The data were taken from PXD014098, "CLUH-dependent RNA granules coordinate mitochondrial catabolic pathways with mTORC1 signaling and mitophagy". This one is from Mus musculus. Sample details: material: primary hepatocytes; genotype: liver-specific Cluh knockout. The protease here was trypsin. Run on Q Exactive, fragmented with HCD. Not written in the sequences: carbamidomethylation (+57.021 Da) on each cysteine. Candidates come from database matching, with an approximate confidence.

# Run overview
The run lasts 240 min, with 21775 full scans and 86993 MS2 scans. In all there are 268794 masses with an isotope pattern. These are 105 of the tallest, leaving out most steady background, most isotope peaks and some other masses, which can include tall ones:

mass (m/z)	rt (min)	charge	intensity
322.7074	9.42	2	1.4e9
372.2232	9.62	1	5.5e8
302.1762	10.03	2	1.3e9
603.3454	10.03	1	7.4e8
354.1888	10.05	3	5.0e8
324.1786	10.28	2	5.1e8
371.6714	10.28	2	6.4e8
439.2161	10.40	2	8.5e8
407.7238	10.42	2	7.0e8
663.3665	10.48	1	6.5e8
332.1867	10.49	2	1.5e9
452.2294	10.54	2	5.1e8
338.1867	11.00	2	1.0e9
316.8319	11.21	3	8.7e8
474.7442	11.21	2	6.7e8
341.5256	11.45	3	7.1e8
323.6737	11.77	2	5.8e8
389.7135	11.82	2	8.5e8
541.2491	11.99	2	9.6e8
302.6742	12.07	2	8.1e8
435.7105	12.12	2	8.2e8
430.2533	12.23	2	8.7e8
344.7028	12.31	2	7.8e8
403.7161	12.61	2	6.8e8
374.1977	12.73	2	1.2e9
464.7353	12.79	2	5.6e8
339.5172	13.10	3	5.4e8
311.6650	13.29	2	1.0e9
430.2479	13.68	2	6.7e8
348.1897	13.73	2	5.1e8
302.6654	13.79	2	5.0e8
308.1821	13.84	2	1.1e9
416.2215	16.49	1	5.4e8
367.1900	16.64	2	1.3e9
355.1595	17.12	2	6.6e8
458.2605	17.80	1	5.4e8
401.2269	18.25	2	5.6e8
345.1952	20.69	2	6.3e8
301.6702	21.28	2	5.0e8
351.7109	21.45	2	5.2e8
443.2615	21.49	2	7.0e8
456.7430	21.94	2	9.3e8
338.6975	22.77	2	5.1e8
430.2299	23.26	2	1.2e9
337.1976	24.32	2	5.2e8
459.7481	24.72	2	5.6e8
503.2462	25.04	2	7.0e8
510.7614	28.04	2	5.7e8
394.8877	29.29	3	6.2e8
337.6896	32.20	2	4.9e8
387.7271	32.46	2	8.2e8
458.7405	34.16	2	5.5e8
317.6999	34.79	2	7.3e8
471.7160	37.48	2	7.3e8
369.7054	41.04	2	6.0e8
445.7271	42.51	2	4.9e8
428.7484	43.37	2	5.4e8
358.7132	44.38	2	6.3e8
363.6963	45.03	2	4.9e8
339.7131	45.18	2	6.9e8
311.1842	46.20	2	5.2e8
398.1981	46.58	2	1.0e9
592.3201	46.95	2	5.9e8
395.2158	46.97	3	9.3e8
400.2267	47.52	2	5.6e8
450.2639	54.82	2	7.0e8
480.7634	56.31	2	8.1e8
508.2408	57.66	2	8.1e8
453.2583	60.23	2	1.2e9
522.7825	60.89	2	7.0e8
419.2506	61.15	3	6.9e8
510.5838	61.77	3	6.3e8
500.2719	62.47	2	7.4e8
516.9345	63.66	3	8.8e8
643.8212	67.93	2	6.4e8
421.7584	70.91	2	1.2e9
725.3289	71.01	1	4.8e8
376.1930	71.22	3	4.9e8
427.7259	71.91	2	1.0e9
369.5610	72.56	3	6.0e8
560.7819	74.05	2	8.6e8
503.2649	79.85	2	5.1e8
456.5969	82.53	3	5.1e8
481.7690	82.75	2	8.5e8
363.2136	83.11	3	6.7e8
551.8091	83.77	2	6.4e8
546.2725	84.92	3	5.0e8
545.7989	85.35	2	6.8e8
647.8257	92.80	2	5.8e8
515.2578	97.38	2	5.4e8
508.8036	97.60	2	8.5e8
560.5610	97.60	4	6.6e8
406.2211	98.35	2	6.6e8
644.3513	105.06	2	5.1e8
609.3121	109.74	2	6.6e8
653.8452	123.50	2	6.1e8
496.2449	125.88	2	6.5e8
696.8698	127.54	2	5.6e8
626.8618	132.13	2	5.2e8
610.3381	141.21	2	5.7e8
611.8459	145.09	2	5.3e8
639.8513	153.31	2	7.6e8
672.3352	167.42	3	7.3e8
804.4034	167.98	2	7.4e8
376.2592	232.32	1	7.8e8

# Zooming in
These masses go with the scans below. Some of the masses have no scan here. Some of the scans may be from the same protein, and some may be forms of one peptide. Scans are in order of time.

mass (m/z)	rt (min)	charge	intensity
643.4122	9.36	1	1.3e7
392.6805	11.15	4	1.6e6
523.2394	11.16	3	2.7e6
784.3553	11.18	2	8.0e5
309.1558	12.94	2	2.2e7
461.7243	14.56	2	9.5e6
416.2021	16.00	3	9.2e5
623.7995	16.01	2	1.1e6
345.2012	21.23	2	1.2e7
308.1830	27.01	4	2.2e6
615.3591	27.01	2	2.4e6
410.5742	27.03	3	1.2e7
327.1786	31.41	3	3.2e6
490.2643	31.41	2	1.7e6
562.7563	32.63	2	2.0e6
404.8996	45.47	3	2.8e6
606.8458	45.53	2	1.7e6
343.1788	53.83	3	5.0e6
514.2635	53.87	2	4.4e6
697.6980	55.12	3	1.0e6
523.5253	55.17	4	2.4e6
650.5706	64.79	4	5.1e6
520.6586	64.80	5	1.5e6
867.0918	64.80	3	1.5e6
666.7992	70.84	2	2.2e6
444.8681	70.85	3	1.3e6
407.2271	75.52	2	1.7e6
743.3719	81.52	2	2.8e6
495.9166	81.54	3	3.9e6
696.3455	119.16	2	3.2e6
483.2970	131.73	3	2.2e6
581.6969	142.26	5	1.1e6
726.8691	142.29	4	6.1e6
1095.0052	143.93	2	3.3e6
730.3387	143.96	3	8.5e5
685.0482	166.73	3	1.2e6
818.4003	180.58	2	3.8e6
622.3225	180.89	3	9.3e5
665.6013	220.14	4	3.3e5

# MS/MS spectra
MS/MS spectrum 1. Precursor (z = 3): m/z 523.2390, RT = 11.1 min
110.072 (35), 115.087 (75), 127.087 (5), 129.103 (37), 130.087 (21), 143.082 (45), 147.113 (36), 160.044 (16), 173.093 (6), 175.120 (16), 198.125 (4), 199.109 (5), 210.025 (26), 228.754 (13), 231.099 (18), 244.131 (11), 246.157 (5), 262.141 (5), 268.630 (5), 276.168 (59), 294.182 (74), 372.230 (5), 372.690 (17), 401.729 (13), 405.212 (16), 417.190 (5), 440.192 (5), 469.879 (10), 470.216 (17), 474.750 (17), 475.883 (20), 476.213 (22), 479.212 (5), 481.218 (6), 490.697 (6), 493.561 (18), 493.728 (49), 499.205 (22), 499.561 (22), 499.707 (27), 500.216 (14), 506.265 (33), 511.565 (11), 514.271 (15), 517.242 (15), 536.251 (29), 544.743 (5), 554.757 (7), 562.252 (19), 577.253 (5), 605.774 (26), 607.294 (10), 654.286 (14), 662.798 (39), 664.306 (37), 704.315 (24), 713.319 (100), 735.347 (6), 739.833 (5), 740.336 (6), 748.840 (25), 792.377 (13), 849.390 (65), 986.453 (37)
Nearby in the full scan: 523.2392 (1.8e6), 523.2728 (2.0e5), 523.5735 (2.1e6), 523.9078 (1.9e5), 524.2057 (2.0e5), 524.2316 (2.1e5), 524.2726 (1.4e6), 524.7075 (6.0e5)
Peak identities: 175.120 y1 +R; 276.168 y2 +T; 405.212 y3 +E; 536.251 y4 +M; 268.630 y4++; 607.294 y5 +A; 664.306 y6 +G; 735.347 y7 +A; 792.377 y8 +G; 849.390 y9 +G; 986.453 y10 +H; 493.728 y10++; 562.252 y11++ +H; 605.774 y12++ +S; 662.798 y13++ +N; 713.319 y14++ +T; 475.883 y14+++; 748.840 y15++ +A; 499.561 y15+++; 143.082 b2 +AA; 244.131 b3 +T; 417.190 b9++; 481.218 b11++ +AG; 654.286 y13-NH3++; 704.315 y14-H2O++; 739.833 y15-H2O++; 740.336 y15-NH3++; 115.087 a2; 517.242 precursor-H2O+++; 173.093 internal AT; 231.099 internal ET; 440.192 internal TNSH; 110.072 imm(H)
Match: AATNSHHGGAGAMETR (prob. 0.99)

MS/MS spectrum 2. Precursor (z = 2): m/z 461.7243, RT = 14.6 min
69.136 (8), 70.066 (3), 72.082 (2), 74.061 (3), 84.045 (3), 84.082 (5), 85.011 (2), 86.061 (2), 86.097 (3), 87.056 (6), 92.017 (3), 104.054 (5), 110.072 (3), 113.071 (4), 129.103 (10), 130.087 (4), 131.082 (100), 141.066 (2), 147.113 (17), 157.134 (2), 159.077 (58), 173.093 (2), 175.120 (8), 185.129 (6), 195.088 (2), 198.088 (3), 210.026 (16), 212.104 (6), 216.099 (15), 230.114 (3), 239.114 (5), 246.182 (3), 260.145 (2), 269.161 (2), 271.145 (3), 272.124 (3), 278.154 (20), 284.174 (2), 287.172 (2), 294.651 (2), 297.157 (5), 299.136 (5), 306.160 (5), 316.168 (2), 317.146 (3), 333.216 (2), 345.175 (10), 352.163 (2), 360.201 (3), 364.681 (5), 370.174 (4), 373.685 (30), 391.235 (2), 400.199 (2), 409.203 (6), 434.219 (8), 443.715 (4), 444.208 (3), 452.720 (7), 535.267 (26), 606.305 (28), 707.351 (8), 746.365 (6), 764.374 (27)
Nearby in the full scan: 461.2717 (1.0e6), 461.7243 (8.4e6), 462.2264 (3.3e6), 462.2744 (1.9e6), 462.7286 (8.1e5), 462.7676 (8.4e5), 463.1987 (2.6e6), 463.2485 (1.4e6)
Peak identities: 175.120 y1 +R; 306.160 y2 +M; 434.219 y3 +Q; 535.267 y4 +T; 606.305 y5 +A; 707.351 y6 +T; 764.374 y7 +G; 159.077 b2 +SA; 216.099 b3 +G; 317.146 b4 +T; 294.651 y5-H2O++; 345.175 y6-H2O++; 746.365 y7-H2O; 373.685 y7-H2O++; 409.203 y8-H2O++; 141.066 b2-H2O; 198.088 b3-H2O; 299.136 b4-H2O; 370.174 b5-H2O; 131.082 a2; 452.720 precursor-H2O++; 173.093 internal TA; 212.104 internal TQ-H2O; 230.114 internal TQ; 74.061 imm(T); 84.045 imm(Q-NH3); 104.054 imm(M)
Match: SAGTATQMR (prob. 0.99)

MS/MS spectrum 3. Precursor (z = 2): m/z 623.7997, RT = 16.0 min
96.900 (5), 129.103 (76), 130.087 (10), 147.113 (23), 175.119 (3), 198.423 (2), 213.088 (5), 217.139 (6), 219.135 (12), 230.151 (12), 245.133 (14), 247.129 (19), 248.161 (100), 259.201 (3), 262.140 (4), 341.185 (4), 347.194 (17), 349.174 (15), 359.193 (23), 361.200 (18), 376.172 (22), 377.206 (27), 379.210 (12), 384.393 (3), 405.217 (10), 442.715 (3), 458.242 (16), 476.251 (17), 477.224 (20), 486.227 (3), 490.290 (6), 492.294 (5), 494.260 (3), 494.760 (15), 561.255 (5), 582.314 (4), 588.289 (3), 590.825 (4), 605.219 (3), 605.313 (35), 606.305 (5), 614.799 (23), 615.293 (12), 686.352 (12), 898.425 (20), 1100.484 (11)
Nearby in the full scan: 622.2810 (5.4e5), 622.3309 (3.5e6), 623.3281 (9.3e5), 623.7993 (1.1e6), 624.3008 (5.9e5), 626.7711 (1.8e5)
Peak identities: 147.113 y1 +K; 262.140 y2 +D; 349.174 y3 +S; 561.255 y5 +PD; 494.760 y9++; 486.227 b4; 686.352 b6 +VT; 898.425 b8 +PD; 1100.484 b10 +SD; 129.103 y1-H2O; 130.087 y1-NH3; 614.799 precursor-H2O++; 615.293 precursor-NH3++
Match: EEARVTPDSDK (prob. 0.99)

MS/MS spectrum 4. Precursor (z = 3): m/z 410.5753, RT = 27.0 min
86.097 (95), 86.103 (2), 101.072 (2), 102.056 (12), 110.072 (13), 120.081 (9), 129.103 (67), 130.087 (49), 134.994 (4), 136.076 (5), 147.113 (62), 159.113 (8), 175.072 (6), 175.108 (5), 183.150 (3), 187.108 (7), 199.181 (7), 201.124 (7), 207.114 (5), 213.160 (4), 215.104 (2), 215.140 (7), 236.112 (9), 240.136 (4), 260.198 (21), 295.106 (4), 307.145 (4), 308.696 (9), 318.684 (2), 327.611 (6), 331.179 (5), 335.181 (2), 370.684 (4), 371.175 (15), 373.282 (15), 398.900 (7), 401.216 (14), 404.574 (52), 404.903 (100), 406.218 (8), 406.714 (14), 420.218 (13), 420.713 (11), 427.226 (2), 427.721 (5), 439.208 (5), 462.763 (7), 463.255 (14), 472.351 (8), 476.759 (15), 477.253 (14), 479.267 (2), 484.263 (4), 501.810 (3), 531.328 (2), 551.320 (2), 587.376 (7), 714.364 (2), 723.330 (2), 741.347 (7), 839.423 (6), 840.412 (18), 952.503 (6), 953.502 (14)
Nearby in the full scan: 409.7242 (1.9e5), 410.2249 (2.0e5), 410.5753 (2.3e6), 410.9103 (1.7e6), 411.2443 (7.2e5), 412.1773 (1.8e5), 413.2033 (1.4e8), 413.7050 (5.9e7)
Peak identities: 147.113 y1 +K; 260.198 y2 +I; 373.282 y3 +I; 472.351 y4 +V; 587.376 y5 +D; 129.103 y1-H2O; 130.087 y1-NH3; 240.136 b2-NH3; 741.347 b6-NH3; 370.684 b6-H2O++; 371.175 b6-NH3++; 839.423 b7-H2O; 840.412 b7-NH3; 420.218 b7-H2O++; 420.713 b7-NH3++; 952.503 b8-H2O; 953.502 b8-NH3; 476.759 b8-H2O++; 477.253 b8-NH3++; 101.072 a1; 404.574 precursor-H2O+++; 404.903 precursor-NH3+++; 187.108 internal DV-CO; 213.160 internal VI; 215.104 internal DV; 86.097 imm(L/I); 102.056 imm(E)
Match: QKKEEDVIIK (prob. 0.99)

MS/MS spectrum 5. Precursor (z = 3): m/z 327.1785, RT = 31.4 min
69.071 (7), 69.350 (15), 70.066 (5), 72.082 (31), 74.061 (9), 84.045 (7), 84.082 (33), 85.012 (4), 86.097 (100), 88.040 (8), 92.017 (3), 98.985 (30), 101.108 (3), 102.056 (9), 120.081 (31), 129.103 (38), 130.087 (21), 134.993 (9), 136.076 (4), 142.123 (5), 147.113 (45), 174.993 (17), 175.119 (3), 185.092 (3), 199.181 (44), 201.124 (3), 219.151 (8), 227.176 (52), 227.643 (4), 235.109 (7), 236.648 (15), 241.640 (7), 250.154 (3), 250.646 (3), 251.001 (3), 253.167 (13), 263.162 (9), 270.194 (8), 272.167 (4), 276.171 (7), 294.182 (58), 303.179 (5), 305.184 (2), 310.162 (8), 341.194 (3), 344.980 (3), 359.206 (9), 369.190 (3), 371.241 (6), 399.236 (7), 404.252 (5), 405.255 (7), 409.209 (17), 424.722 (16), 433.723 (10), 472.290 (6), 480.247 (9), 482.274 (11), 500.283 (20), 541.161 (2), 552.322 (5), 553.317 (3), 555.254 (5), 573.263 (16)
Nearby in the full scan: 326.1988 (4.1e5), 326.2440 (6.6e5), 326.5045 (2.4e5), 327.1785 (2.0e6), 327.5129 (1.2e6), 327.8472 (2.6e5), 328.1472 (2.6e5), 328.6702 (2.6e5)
Peak identities: 147.113 y1 +K; 74.061 y1++; 294.182 y2 +F; 409.209 y3 +D; 480.247 y4 +A; 433.723 y7++ +RET; 270.194 b2 +IR; 399.236 b3 +E; 500.283 b4 +T; 250.646 b4++; 129.103 y1-H2O; 130.087 y1-NH3; 276.171 y2-H2O; 424.722 y7-H2O++; 253.167 b2-NH3; 482.274 b4-H2O; 241.640 b4-H2O++; 371.241 a3; 472.290 a4; 84.045 imm(E-H2O); 84.082 imm(K-NH3); 86.097 imm(L/I); 88.040 imm(D); 101.108 imm(K); 102.056 imm(E); 120.081 imm(F)
Match: IRETADFK (prob. 0.99)

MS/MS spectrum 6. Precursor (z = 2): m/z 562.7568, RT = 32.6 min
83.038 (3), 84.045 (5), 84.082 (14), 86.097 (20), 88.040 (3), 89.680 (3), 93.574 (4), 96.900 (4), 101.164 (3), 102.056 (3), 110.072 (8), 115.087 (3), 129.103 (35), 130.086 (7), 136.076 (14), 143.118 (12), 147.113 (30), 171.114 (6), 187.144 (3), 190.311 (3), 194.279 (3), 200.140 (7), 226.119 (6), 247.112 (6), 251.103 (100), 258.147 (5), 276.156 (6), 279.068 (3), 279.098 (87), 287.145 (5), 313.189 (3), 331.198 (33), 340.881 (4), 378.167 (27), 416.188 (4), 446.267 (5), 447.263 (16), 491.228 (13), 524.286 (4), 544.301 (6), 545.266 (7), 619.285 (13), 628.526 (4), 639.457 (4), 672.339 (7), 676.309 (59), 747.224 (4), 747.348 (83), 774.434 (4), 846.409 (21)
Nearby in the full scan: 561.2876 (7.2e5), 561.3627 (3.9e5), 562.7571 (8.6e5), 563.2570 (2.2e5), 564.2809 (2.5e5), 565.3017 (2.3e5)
Peak identities: 147.113 y1 +K; 331.198 y3 +PS; 491.228 y4 +C; 619.285 y6 +GA; 676.309 y7 +G; 747.348 y8 +A; 846.409 y9 +V; 279.098 b2 +DY; 378.167 b3 +V; 129.103 y1-H2O; 130.086 y1-NH3; 313.189 y3-H2O; 88.040 a1; 251.103 a2; 143.118 internal VA-CO; 171.114 internal VA; 84.082 imm(K-NH3); 136.076 imm(Y)
Match: DYVAGGACPSK (prob. 0.99)

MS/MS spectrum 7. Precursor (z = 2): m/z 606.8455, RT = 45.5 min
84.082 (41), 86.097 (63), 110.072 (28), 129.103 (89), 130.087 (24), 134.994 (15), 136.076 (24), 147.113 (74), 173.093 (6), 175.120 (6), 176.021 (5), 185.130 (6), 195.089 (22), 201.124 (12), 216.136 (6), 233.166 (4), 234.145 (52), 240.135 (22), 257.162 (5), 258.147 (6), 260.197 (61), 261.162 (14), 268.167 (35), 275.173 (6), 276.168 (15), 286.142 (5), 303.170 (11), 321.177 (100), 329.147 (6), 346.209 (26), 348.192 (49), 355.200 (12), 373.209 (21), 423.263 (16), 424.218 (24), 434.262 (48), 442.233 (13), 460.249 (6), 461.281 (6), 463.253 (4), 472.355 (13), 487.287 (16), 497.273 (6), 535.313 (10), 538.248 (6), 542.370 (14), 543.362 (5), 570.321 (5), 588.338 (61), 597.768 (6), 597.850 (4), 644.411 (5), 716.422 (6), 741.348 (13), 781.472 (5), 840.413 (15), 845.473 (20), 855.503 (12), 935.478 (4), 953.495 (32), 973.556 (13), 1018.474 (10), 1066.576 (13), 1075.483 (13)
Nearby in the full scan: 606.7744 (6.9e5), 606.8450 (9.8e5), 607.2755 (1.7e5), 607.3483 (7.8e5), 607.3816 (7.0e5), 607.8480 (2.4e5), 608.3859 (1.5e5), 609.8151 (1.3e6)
Relative to scan 4, this peptide measures about 17.03 Da lighter. Shared peaks include that scan's y1, y2 and y4.
Peak identities: 147.113 y1 +K; 260.197 y2 +I; 472.355 y4 +VI; 716.422 y6 +ED; 845.473 y7 +E; 973.556 y8 +K; 487.287 y8++; 240.135 b2 +(-17.03)-QK; 497.273 b4 +KE; 741.348 b6 +ED; 840.413 b7 +V; 953.495 b8 +I; 1066.576 b9 +I; 129.103 y1-H2O; 130.087 y1-NH3; 935.478 b8-H2O; 84.082 imm(K-NH3); 86.097 imm(L/I)
Match: (-17.03)-QKKEEDVIIK (prob. 0.99)

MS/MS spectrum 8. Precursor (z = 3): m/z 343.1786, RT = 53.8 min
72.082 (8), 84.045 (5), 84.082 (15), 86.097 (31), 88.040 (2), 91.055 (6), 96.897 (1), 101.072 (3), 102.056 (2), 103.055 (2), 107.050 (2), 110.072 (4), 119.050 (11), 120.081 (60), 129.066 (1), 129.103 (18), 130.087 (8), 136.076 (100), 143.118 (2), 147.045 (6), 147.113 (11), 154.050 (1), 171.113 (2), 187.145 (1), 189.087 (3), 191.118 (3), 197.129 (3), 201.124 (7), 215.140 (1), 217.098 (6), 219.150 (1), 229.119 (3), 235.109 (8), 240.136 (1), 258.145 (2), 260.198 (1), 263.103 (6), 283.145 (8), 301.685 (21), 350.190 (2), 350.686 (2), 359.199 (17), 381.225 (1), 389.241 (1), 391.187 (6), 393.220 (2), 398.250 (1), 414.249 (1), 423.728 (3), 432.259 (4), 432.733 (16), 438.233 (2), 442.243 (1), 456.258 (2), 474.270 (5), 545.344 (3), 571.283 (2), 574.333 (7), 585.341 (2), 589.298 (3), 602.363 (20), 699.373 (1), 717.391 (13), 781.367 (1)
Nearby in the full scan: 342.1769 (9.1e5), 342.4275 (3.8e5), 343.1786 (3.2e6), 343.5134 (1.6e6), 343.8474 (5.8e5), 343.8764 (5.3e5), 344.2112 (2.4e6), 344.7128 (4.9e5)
Peak identities: 147.113 y1 +K; 432.259 y3 +RE; 545.344 y4 +L; 602.363 y5 +G; 301.685 y5++; 717.391 y6 +D; 359.199 y6++; 432.733 y7++ +F; 129.103 y1-H2O; 130.087 y1-NH3; 258.145 y2-H2O; 414.249 y3-H2O; 585.341 y5-NH3; 350.190 y6-H2O++; 350.686 y6-NH3++; 423.728 y7-H2O++; 283.145 a2; 143.118 internal GL-CO; 171.113 internal GL; 235.109 internal FD-CO; 263.103 internal FD; 442.243 internal DGLR; 456.258 internal GLRE; 84.045 imm(E-H2O); 84.082 imm(K-NH3); 86.097 imm(L/I); 88.040 imm(D); 102.056 imm(E); 120.081 imm(F); 136.076 imm(Y)
Match: YFDGLREK (prob. 0.99)

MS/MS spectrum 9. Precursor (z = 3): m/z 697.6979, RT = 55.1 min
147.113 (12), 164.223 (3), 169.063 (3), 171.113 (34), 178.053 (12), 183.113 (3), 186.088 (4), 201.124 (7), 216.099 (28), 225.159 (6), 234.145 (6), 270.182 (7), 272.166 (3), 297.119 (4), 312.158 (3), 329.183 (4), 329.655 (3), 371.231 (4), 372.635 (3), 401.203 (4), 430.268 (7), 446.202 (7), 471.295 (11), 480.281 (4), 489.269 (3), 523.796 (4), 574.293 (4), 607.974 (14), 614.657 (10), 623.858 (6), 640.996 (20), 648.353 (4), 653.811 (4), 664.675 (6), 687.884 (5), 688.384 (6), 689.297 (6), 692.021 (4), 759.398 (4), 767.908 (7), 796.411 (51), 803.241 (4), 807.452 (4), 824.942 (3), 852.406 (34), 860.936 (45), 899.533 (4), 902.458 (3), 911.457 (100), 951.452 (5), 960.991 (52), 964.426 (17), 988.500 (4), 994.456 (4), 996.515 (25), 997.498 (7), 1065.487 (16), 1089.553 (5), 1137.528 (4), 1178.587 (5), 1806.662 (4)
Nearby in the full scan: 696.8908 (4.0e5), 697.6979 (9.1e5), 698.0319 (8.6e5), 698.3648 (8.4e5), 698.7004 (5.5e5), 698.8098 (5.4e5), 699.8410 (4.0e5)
Peak identities: 147.113 y1 +K; 471.295 y5; 807.452 y8 +HAQ; 623.858 y12++; 687.884 y13++ +Q; 767.908 y14++ +C; 796.411 y15++ +G; 860.936 y16++ +E; 911.457 y17++ +T; 607.974 y17+++; 960.991 y18++ +V; 640.996 y18+++; 996.515 y19++ +A; 664.675 y19+++; 171.113 b2 +VA; 270.182 b3 +V; 371.231 b4 +T; 759.398 y14-NH3++; 902.458 y17-H2O++; 692.021 precursor-NH3+++; 183.113 internal VT-H2O; 186.088 internal QG; 201.124 internal VT; 401.203 internal AVTE; 688.384 y13++ isotope
Match: VAVTEGCQPSRVHAQGPGLK (prob. 0.99)

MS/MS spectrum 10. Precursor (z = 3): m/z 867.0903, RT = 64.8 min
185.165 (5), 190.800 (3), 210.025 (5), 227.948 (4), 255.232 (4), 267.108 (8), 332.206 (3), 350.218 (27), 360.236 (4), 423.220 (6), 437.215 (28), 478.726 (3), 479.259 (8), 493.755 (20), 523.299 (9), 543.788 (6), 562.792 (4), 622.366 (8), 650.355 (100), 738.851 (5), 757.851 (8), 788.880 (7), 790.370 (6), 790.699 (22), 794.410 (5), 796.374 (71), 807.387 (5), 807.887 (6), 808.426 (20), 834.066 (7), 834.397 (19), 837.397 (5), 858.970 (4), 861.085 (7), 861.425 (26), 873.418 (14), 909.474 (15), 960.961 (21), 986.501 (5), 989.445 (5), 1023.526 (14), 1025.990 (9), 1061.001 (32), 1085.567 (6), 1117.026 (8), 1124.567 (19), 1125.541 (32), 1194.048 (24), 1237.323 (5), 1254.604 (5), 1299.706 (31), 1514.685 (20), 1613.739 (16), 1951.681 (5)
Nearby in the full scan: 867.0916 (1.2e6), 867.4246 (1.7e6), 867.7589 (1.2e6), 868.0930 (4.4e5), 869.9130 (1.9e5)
Peak identities: 360.236 y3 +RGK; 523.299 y4 +Y; 622.366 y5 +V; 808.426 y7 +GE; 909.474 y8 +T; 1023.526 y9 +N; 1124.567 y10 +T; 562.792 y10++; 1514.685 y13 +TCE; 757.851 y13++; 1613.739 y14 +V; 807.387 y14++; 960.961 y17++ +GHI; 1061.001 y19++ +AE; 1125.541 y20++ +E; 1194.048 y21++ +H; 796.374 y21+++; 834.066 y22+++ +L; 350.218 b3 +VLH; 479.259 b4 +E; 873.418 b8; 437.215 b8++; 986.501 b9 +I; 493.755 b9++; 1085.567 b10 +V; 788.880 b14++; 989.445 b18++; 1117.026 y20-NH3++; 332.206 b3-H2O; 837.397 b15-NH3++; 185.165 a2; 861.085 precursor-H2O+++; 861.425 precursor-NH3+++; 267.108 internal HE; 807.887 y14++ isotope; 834.397 y22+++ isotope
Match: VLHEAEGHIVTCETNTGEVYRGK (prob. 0.99)

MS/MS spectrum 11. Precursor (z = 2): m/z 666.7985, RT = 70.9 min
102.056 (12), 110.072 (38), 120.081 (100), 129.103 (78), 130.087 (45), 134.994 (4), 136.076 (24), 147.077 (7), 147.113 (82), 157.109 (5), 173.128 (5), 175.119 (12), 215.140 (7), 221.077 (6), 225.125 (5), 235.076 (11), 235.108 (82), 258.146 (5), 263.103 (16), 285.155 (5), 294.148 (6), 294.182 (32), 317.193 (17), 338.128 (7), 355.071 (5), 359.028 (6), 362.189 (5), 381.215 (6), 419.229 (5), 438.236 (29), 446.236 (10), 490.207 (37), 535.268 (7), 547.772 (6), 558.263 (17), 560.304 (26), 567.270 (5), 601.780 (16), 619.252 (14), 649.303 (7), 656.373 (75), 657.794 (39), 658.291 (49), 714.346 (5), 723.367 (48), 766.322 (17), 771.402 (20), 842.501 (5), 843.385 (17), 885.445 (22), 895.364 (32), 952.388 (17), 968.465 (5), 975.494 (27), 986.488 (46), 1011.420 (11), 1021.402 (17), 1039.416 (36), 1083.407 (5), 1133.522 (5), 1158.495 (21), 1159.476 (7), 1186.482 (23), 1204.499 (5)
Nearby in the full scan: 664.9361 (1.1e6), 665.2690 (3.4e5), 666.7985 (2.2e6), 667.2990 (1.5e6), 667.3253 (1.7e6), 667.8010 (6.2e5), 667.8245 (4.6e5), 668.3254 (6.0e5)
Peak identities: 147.113 y1 +K; 294.182 y2 +F; 381.215 y3 +S; 438.236 y4 +G; 714.346 y6 +FE; 843.385 y7 +E; 490.207 b4; 619.252 b5 +E; 766.322 b6 +F; 895.364 b7 +E; 952.388 b8 +G; 1039.416 b9 +S; 1186.482 b10 +F; 129.103 y1-H2O; 130.087 y1-NH3; 1021.402 b9-H2O; 1011.420 a9; 1158.495 a10; 657.794 precursor-H2O++; 658.291 precursor-NH3++; 235.108 internal SF; 102.056 imm(E); 120.081 imm(F)
Match: RMSDEFEGSFK (prob. 0.99)
Probable second peptide in the scan: LSM(+15.99)TNDPLEAAR (2+), giving 175.119 y1; 317.193 y3; 446.236 y4; 656.373 y6; 771.402 y7; 885.445 y8; 986.488 y9; 1133.522 y10

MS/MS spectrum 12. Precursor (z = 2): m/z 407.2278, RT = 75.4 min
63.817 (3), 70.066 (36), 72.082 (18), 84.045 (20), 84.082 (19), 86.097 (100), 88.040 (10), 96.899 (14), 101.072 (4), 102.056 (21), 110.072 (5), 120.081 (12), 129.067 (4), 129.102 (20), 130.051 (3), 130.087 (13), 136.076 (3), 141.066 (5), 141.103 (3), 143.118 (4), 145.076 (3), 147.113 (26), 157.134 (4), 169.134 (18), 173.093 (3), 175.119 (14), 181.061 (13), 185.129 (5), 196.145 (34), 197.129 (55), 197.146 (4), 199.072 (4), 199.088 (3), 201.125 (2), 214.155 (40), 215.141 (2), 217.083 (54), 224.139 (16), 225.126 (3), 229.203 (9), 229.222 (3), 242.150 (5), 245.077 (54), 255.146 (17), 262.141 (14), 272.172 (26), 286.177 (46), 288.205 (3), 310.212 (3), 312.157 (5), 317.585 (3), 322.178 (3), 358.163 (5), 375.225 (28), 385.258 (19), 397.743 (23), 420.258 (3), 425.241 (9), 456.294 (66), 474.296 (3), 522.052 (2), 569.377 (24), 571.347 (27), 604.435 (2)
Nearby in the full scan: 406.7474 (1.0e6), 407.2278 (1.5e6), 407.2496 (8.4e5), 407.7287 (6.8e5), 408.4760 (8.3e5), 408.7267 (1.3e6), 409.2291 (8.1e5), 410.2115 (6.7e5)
Peak identities: 175.119 y1 +R; 272.172 y2 +P; 385.258 y3 +I; 456.294 y4 +A; 569.377 y5 +I; 245.077 b2 +DE; 358.163 b3 +I; 255.146 y2-NH3; 88.040 a1; 217.083 a2; 157.134 internal IA-CO; 185.129 internal IA; 70.066 imm(P); 84.045 imm(E-H2O); 86.097 imm(L/I); 102.056 imm(E)
Match: DEIAIPR (prob. 0.99)

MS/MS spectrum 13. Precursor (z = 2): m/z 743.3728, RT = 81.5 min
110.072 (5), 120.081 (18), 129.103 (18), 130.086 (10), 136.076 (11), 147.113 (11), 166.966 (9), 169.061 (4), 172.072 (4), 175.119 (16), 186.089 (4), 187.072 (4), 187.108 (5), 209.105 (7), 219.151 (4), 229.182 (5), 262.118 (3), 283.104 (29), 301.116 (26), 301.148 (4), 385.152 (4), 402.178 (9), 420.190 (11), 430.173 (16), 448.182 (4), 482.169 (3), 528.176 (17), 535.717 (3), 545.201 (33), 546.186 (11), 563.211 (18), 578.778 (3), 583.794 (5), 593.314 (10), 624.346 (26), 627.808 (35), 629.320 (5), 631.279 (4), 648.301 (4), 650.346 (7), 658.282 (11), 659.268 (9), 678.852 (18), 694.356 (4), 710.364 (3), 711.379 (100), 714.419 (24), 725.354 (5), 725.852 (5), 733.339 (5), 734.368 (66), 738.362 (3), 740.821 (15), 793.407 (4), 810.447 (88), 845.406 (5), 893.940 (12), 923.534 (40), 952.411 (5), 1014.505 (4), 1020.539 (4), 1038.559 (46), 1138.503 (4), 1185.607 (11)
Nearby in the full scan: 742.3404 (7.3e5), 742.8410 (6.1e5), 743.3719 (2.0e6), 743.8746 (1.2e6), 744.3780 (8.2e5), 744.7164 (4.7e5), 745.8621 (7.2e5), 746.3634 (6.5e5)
Peak identities: 147.113 y1 +K; 624.346 y5; 711.379 y6 +S; 810.447 y7 +V; 923.534 y8 +I; 1038.559 y9 +D; 593.314 y10++ +F; 650.346 y11++ +N; 678.852 y12++ +G; 187.072 b2 +EG; 301.116 b3 +N; 448.182 b4 +F; 563.211 b5 +D; 129.103 y1-H2O; 130.086 y1-NH3; 694.356 y6-NH3; 1020.539 y9-H2O; 169.061 b2-H2O; 283.104 b3-H2O; 430.173 b4-H2O; 545.201 b5-H2O; 546.186 b5-NH3; 658.282 b6-H2O; 659.268 b6-NH3; 420.190 a4; 734.368 precursor-H2O++; 172.072 internal GN; 187.108 internal VS; 262.118 internal NF; 120.081 imm(F); 136.076 imm(Y)
Match: EGNFDIVSGTRYK (prob. 0.99)

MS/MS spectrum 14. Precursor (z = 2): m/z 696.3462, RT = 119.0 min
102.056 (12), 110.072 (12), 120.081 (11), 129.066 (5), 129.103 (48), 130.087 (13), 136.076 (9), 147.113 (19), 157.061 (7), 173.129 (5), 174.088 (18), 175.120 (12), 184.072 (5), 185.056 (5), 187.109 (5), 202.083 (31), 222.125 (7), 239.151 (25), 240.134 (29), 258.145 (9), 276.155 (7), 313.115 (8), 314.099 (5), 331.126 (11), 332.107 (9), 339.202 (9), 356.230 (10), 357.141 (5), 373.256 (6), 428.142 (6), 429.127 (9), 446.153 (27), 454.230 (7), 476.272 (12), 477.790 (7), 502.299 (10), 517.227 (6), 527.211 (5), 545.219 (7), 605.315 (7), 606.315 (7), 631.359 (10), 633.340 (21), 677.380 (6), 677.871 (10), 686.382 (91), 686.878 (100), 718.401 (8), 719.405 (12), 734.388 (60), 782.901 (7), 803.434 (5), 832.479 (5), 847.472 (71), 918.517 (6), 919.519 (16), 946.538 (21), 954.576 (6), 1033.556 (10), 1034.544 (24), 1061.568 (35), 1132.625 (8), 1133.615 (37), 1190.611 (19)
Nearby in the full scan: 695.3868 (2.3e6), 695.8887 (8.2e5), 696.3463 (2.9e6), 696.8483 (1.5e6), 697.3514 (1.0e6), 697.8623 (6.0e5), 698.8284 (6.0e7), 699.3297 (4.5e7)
Peak identities: 175.120 y1 +R; 373.256 y3 +VV; 502.299 y4 +E; 633.340 y5 +M; 734.388 y6 +T; 847.472 y7 +L; 946.538 y8 +V; 1061.568 y9 +D; 1190.611 y10 +E; 202.083 b2 +NS; 331.126 b3 +E; 446.153 b4 +D; 545.219 b5 +V; 356.230 y3-NH3; 184.072 b2-H2O; 185.056 b2-NH3; 313.115 b3-H2O; 314.099 b3-NH3; 428.142 b4-H2O; 429.127 b4-NH3; 527.211 b5-H2O; 174.088 a2; 517.227 a5; 332.107 internal SED; 102.056 imm(E)
Match: NSEDVLTMEVVR (prob. 0.99)
Probable second peptide in the scan: QKVDSLLESLEK (2+), giving 147.113 y1; 276.155 y2; 476.272 y4; 605.315 y5; 718.401 y6; 918.517 y8

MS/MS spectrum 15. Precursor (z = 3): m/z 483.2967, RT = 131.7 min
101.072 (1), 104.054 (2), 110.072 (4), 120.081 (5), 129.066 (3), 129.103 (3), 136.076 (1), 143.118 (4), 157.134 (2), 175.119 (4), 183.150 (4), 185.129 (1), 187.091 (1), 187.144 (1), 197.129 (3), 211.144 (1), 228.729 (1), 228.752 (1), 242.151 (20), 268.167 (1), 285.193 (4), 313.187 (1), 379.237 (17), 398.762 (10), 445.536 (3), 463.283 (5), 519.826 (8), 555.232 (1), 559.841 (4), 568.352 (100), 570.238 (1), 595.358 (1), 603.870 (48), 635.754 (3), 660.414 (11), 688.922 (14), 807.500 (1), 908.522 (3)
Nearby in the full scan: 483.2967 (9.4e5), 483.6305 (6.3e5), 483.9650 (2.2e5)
Peak identities: 175.119 y1 +R; 398.762 y7++; 463.283 y8++ +E; 519.826 y9++ +L; 568.352 y10++ +P; 603.870 y11++ +A; 660.414 y12++ +L; 688.922 y13++ +G; 129.066 b2 +AG; 242.151 b3 +L; 313.187 b4 +A; 559.841 y10-NH3++; 595.358 y11-NH3++; 101.072 a2; 285.193 a4; 157.134 internal LA-CO; 183.150 internal PL-CO; 185.129 internal LA; 211.144 internal PL; 268.167 internal LGP
Match: AGLAPLEVRVLGPR (prob. 0.99)

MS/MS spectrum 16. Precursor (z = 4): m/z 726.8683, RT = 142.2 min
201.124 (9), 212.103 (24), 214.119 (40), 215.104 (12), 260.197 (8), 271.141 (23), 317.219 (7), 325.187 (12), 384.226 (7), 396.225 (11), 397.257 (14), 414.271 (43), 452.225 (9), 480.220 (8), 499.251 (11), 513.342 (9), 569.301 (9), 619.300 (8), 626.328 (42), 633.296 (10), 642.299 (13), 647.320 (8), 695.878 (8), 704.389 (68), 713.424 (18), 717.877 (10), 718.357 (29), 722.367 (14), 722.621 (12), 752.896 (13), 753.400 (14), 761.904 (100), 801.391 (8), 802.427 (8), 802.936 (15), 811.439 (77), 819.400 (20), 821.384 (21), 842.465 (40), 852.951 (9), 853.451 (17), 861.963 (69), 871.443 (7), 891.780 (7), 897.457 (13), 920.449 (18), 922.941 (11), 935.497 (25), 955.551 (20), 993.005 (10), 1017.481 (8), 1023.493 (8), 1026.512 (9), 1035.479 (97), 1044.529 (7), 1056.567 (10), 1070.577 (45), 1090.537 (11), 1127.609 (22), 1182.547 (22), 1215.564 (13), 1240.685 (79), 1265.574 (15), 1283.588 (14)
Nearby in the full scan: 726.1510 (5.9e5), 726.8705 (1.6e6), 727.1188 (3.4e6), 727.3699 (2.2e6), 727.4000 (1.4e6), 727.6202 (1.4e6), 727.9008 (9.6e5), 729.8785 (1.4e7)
Peak identities: 260.197 y2 +IK; 397.257 y3 +H; 569.301 y5 +GD; 626.328 y6 +G; 853.451 y8 +QV; 704.389 y13++; 761.904 y14++ +D; 811.439 y15++ +V; 861.963 y16++ +T; 935.497 y17++ +F; 993.005 y18++ +D; 897.457 y24+++; 215.104 b2 +DV; 647.320 b5 +FRE; 718.357 b6 +A; 819.400 b7 +T; 920.449 b8 +T; 1035.479 b9 +D; 1182.547 b10 +F; 1283.588 b11 +T; 642.299 b11++; 1026.512 b18++; 1090.537 b19++ +Q; 695.878 y13-NH3++; 752.896 y14-H2O++; 802.427 y15-H2O++; 852.951 y16-H2O++; 801.391 b7-H2O; 1265.574 b11-H2O; 633.296 b11-H2O++; 722.367 precursor-H2O++++; 722.621 precursor-NH3++++; 201.124 internal TV; 753.400 y14-H2O++ isotope
Match: DVFREATTDFTVDSRPLTQVGGDHIK (prob. 0.99)
Probable second peptide in the scan: NVGLDIEAEVPAVK (2+), giving 214.119 b2; 271.141 b3; 317.219 y3; 384.226 b4; 414.271 y4; 499.251 b5; 513.342 y5; 713.424 y7; 842.465 y8; 955.551 y9; 1070.577 y10; 1240.685 y12

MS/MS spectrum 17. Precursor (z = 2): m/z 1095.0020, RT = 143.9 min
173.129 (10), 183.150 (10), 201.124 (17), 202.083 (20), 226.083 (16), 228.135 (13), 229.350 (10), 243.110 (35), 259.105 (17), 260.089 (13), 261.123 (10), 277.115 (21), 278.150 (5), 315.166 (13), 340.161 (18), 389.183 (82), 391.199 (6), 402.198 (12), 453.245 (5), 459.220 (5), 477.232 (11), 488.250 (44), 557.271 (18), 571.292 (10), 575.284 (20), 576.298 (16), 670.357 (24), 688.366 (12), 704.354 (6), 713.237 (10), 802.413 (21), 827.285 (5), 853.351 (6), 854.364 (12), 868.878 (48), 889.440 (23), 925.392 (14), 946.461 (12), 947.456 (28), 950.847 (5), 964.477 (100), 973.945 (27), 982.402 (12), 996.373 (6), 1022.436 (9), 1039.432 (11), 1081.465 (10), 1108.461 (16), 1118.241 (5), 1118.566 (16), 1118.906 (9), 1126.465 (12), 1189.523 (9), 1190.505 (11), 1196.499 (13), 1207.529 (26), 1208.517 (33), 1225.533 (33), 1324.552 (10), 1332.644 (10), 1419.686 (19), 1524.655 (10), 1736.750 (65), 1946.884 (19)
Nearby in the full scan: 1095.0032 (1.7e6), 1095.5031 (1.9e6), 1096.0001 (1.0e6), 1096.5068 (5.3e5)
Peak identities: 853.351 y7; 982.402 y8 +E; 1081.465 y9 +V; 1196.499 y10 +D; 1324.552 y11 +Q; 1524.655 y13 +SI; 1736.750 y15 +PD; 868.878 y15++; 1946.884 y17 +PL; 973.945 y17++; 243.110 b2 +NQ; 340.161 b3 +P; 453.245 b4 +L; 226.083 b2-NH3
Match: NQPLPDSIQDVECGWESSK (prob. 0.90)

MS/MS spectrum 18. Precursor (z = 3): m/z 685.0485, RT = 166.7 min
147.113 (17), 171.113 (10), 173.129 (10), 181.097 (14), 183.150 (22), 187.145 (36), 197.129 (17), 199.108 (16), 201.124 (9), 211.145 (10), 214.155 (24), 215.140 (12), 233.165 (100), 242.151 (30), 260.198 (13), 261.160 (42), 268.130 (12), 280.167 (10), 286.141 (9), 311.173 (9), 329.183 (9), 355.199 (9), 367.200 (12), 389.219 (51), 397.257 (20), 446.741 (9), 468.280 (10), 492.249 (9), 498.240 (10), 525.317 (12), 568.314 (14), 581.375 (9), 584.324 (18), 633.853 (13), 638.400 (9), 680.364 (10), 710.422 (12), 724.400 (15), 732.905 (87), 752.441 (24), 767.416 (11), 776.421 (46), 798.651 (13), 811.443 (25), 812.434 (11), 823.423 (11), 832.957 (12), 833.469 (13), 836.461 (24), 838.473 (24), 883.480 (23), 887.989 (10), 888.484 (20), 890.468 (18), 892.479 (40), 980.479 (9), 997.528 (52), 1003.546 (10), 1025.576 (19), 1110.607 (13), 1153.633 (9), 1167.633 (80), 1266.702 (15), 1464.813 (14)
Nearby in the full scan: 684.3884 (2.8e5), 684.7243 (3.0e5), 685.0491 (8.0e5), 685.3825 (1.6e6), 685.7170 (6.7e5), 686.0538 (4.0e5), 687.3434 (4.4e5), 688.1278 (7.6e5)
Peak identities: 147.113 y1 +K; 260.198 y2 +L; 397.257 y3 +H; 525.317 y4 +Q; 638.400 y5 +L; 752.441 y6 +N; 883.480 y7 +M; 997.528 y8 +N; 1110.607 y9 +I; 1167.633 y10 +G; 584.324 y10++; 1266.702 y11 +V; 633.853 y11++; 1464.813 y13 +PT; 732.905 y13++; 776.421 y14++ +S; 832.957 y15++ +I; 261.160 b2 +FL; 389.219 b3 +Q; 767.416 y14-H2O++; 887.989 y16-H2O++; 1153.633 b11-NH3; 233.165 a2; 171.113 internal GI; 173.129 internal IS-CO; 181.097 internal PT-H2O; 199.108 internal PT; 201.124 internal IS; 214.155 internal LQ-CO; 242.151 internal LQ; 268.130 internal SPT-H2O; 286.141 internal SPT; 311.173 internal QIS-H2O; 329.183 internal QIS; 355.199 internal PTVG; 468.280 internal PTVGI; 888.484 y16-H2O++ isotope
Match: FLQISPTVGINMNLQHLK (prob. 0.99)

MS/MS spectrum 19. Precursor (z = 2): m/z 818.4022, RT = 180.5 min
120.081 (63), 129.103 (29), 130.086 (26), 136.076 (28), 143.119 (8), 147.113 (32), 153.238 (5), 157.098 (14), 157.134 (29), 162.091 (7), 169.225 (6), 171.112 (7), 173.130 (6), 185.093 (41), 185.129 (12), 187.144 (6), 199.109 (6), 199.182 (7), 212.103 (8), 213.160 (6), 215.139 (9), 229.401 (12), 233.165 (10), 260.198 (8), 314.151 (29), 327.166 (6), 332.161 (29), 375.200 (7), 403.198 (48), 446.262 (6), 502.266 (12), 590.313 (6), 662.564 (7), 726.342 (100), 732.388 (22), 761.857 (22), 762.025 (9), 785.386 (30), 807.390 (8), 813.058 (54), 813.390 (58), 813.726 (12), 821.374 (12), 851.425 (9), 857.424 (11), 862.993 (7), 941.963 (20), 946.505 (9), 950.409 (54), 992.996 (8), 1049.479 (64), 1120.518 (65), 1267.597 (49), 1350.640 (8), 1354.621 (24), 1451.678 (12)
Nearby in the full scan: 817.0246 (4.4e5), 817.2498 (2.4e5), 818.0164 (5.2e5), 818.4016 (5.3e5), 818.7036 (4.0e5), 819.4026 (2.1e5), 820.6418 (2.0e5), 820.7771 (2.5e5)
Peak identities: no assignments
Match: none found

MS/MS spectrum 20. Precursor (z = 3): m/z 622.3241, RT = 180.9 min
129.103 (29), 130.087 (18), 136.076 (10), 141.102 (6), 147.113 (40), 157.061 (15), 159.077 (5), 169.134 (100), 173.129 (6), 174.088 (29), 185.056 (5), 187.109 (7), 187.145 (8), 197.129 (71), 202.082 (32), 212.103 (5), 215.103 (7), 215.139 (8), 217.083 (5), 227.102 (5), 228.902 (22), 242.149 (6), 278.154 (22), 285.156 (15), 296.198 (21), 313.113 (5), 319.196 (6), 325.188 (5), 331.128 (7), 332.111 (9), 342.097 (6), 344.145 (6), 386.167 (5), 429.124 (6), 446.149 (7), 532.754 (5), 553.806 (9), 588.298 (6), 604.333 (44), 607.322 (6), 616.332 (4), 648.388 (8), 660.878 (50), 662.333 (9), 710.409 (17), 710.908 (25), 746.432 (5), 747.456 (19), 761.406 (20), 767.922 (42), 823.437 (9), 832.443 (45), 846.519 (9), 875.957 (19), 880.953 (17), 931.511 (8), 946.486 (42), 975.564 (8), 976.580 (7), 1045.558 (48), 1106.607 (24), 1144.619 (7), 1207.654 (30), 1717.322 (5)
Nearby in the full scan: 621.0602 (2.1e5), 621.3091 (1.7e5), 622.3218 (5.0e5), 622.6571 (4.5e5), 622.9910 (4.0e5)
Against scan 14, this peptide measures about 473.27 Da heavier. The peaks in common include scan 14's b2, b3 and b4. Moved by the same mass: that scan's y1 to 648.388 (y5 here), y3 to 846.519 (y7 here), y4 to 975.564 (y8 here), y5 to 1106.607 (y9 here), y6 to 1207.654 (y10 here).
Peak identities: 147.113 y1 +K; 278.154 y2 +M; 648.388 y5 +RTI; 747.456 y6 +V; 846.519 y7 +V; 975.564 y8 +E; 1106.607 y9 +M; 553.806 y9++; 1207.654 y10 +T; 604.333 y10++; 660.878 y11++ +L; 710.409 y12++ +V; 767.922 y13++ +D; 832.443 y14++ +E; 875.957 y15++ +S; 202.082 b2 +NS; 331.128 b3 +E; 446.149 b4 +D; 129.103 y1-H2O; 130.087 y1-NH3; 823.437 y14-H2O++; 185.056 b2-NH3; 313.113 b3-H2O; 429.124 b4-NH3; 174.088 a2; 187.109 internal DV-CO; 187.145 internal LT-CO; 197.129 internal LT-H2O; 215.103 internal DV; 215.139 internal LT; 217.083 internal SE; 332.111 internal SED; 344.145 internal EDV; 710.908 y12++ isotope
Match: NSEDVLTMEVVRTIMK (prob. 0.99)

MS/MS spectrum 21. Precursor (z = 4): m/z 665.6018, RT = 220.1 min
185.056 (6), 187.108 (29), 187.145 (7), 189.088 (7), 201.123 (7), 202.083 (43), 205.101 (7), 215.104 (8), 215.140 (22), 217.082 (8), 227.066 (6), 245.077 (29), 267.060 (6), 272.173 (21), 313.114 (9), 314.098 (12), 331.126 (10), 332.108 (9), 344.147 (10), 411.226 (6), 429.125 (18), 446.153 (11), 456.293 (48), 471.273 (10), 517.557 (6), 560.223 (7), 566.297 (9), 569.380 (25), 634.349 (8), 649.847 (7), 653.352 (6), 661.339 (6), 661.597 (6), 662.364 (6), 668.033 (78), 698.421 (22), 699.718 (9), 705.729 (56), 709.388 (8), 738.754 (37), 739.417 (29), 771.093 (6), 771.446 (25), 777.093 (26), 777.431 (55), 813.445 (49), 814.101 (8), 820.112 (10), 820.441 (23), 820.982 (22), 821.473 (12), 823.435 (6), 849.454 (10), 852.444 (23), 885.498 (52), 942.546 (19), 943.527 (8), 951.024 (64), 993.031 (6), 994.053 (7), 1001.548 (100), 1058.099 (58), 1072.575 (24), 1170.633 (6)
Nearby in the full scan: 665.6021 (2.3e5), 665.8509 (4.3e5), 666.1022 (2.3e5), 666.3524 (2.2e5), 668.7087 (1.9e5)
Relative to scan 20, this peptide measures about 794.43 Da heavier. The peaks in common include scan 20's b2, b3 and b4. Moved by the same mass, divided by the ion's charge: scan 20's y2 to 1072.575 (y9 here), y9++ to 951.024 (y16++ here), y10++ to 1001.548 (y17++ here), y11++ to 1058.099 (y18++ here).
Peak identities: 272.173 y2 +PR; 456.293 y4 +AI; 569.380 y5 +I; 698.421 y6 +E; 813.445 y7 +D; 471.273 y8++ +K; 1072.575 y9 +M; 771.446 y13++; 820.982 y14++ +V; 885.498 y15++ +E; 951.024 y16++ +M; 634.349 y16+++; 1001.548 y17++ +T; 668.033 y17+++; 1058.099 y18++ +L; 705.729 y18+++; 738.754 y19+++ +V; 777.093 y20+++ +D; 820.112 y21+++ +E; 202.083 b2 +NS; 331.126 b3 +E; 446.153 b4 +D; 993.031 y17-NH3++; 185.056 b2-NH3; 313.114 b3-H2O; 314.098 b3-NH3; 429.125 b4-NH3; 661.339 precursor-NH3++++; 187.108 internal DV-CO; 187.145 internal LT-CO; 189.088 internal SE-CO; 215.104 internal DV; 215.140 internal LT; 217.082 internal SE; 227.066 internal ED-H2O; 245.077 internal ED; 332.108 internal SED; 344.147 internal EDV; 777.431 y20+++ isotope; 820.441 y21+++ isotope
Match: NSEDVLTMEVVRTIMKDEIAIPR (prob. 0.99)

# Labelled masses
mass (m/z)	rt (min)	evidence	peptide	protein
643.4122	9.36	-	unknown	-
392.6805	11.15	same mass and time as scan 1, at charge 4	AATNSHHGGAGAMETR	Bad
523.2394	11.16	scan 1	AATNSHHGGAGAMETR	Bad
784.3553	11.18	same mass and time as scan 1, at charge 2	AATNSHHGGAGAMETR	Bad
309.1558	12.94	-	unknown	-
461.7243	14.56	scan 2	SAGTATQMR	Bad
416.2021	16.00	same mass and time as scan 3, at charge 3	EEARVTPDSDK	Flnb
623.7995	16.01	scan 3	EEARVTPDSDK	Flnb
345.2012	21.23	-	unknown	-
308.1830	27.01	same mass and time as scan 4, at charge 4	QKKEEDVIIK	Slc22a26
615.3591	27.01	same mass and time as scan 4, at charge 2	QKKEEDVIIK	Slc22a26
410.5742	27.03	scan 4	QKKEEDVIIK	Slc22a26
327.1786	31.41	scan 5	IRETADFK	Flnb
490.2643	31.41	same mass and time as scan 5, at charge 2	IRETADFK	Flnb
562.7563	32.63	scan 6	DYVAGGACPSK	Rdh13
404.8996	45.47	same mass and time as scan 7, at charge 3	(-17.03)-QKKEEDVIIK	Slc22a26
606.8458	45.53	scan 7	(-17.03)-QKKEEDVIIK	Slc22a26
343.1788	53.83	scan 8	YFDGLREK	Rdh13
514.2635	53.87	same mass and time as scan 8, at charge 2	YFDGLREK	Rdh13
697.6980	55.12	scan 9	VAVTEGCQPSRVHAQGPGLK	Flnb
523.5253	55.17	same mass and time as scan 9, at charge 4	VAVTEGCQPSRVHAQGPGLK	Flnb
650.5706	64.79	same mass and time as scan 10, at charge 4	VLHEAEGHIVTCETNTGEVYRGK	Snrpd3
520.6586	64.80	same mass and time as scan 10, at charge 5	VLHEAEGHIVTCETNTGEVYRGK	Snrpd3
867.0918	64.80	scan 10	VLHEAEGHIVTCETNTGEVYRGK	Snrpd3
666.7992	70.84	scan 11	RMSDEFEGSFK	Bad
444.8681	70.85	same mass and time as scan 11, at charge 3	RMSDEFEGSFK	Bad
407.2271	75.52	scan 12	DEIAIPR	Slc22a26
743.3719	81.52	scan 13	EGNFDIVSGTRYK	Dpm1
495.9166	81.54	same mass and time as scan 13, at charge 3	EGNFDIVSGTRYK	Dpm1
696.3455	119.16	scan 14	NSEDVLTMEVVR	Slc22a26
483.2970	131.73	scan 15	AGLAPLEVRVLGPR	Flnb
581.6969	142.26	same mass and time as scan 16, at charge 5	DVFREATTDFTVDSRPLTQVGGDHIK	Flnb
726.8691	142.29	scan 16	DVFREATTDFTVDSRPLTQVGGDHIK	Flnb
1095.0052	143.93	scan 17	NQPLPDSIQDVECGWESSK	Slc22a26
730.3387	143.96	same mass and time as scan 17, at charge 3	NQPLPDSIQDVECGWESSK	Slc22a26
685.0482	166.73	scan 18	FLQISPTVGINMNLQHLK	Slc22a26
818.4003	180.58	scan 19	unknown	-
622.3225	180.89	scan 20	NSEDVLTMEVVRTIMK	Slc22a26
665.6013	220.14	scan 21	NSEDVLTMEVVRTIMKDEIAIPR	Slc22a26

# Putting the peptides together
- Scans 1, 2 and 11: 3 peptides of Bcl2-associated agonist of cell death (Bad, Q61337). These scans cover residues 92-107, 153-163 and 170-178 of its 204 residues.
- Scans 3, 5, 9, 15 and 16: 5 peptides of Filamin-B (Flnb, Q80X90). These scans cover residues 301-311, 469-476, 1242-1267, 1320-1339 and 1450-1463 of its 2602 residues.
- Scans 4, 7, 12, 14, 17, 18, 20 and 21: 7 peptides of Solute carrier family 22 (organic cation transporter), member 26 (Slc22a26, Q91WJ2). These scans cover residues 310-332, 358-375 and 520-548 of its 552 residues.
- Scans 6 and 8: 2 peptides of Retinol dehydrogenase 13 (Rdh13, Q8CEE7). These scans cover residues 23-33 and 287-294 of its 334 residues.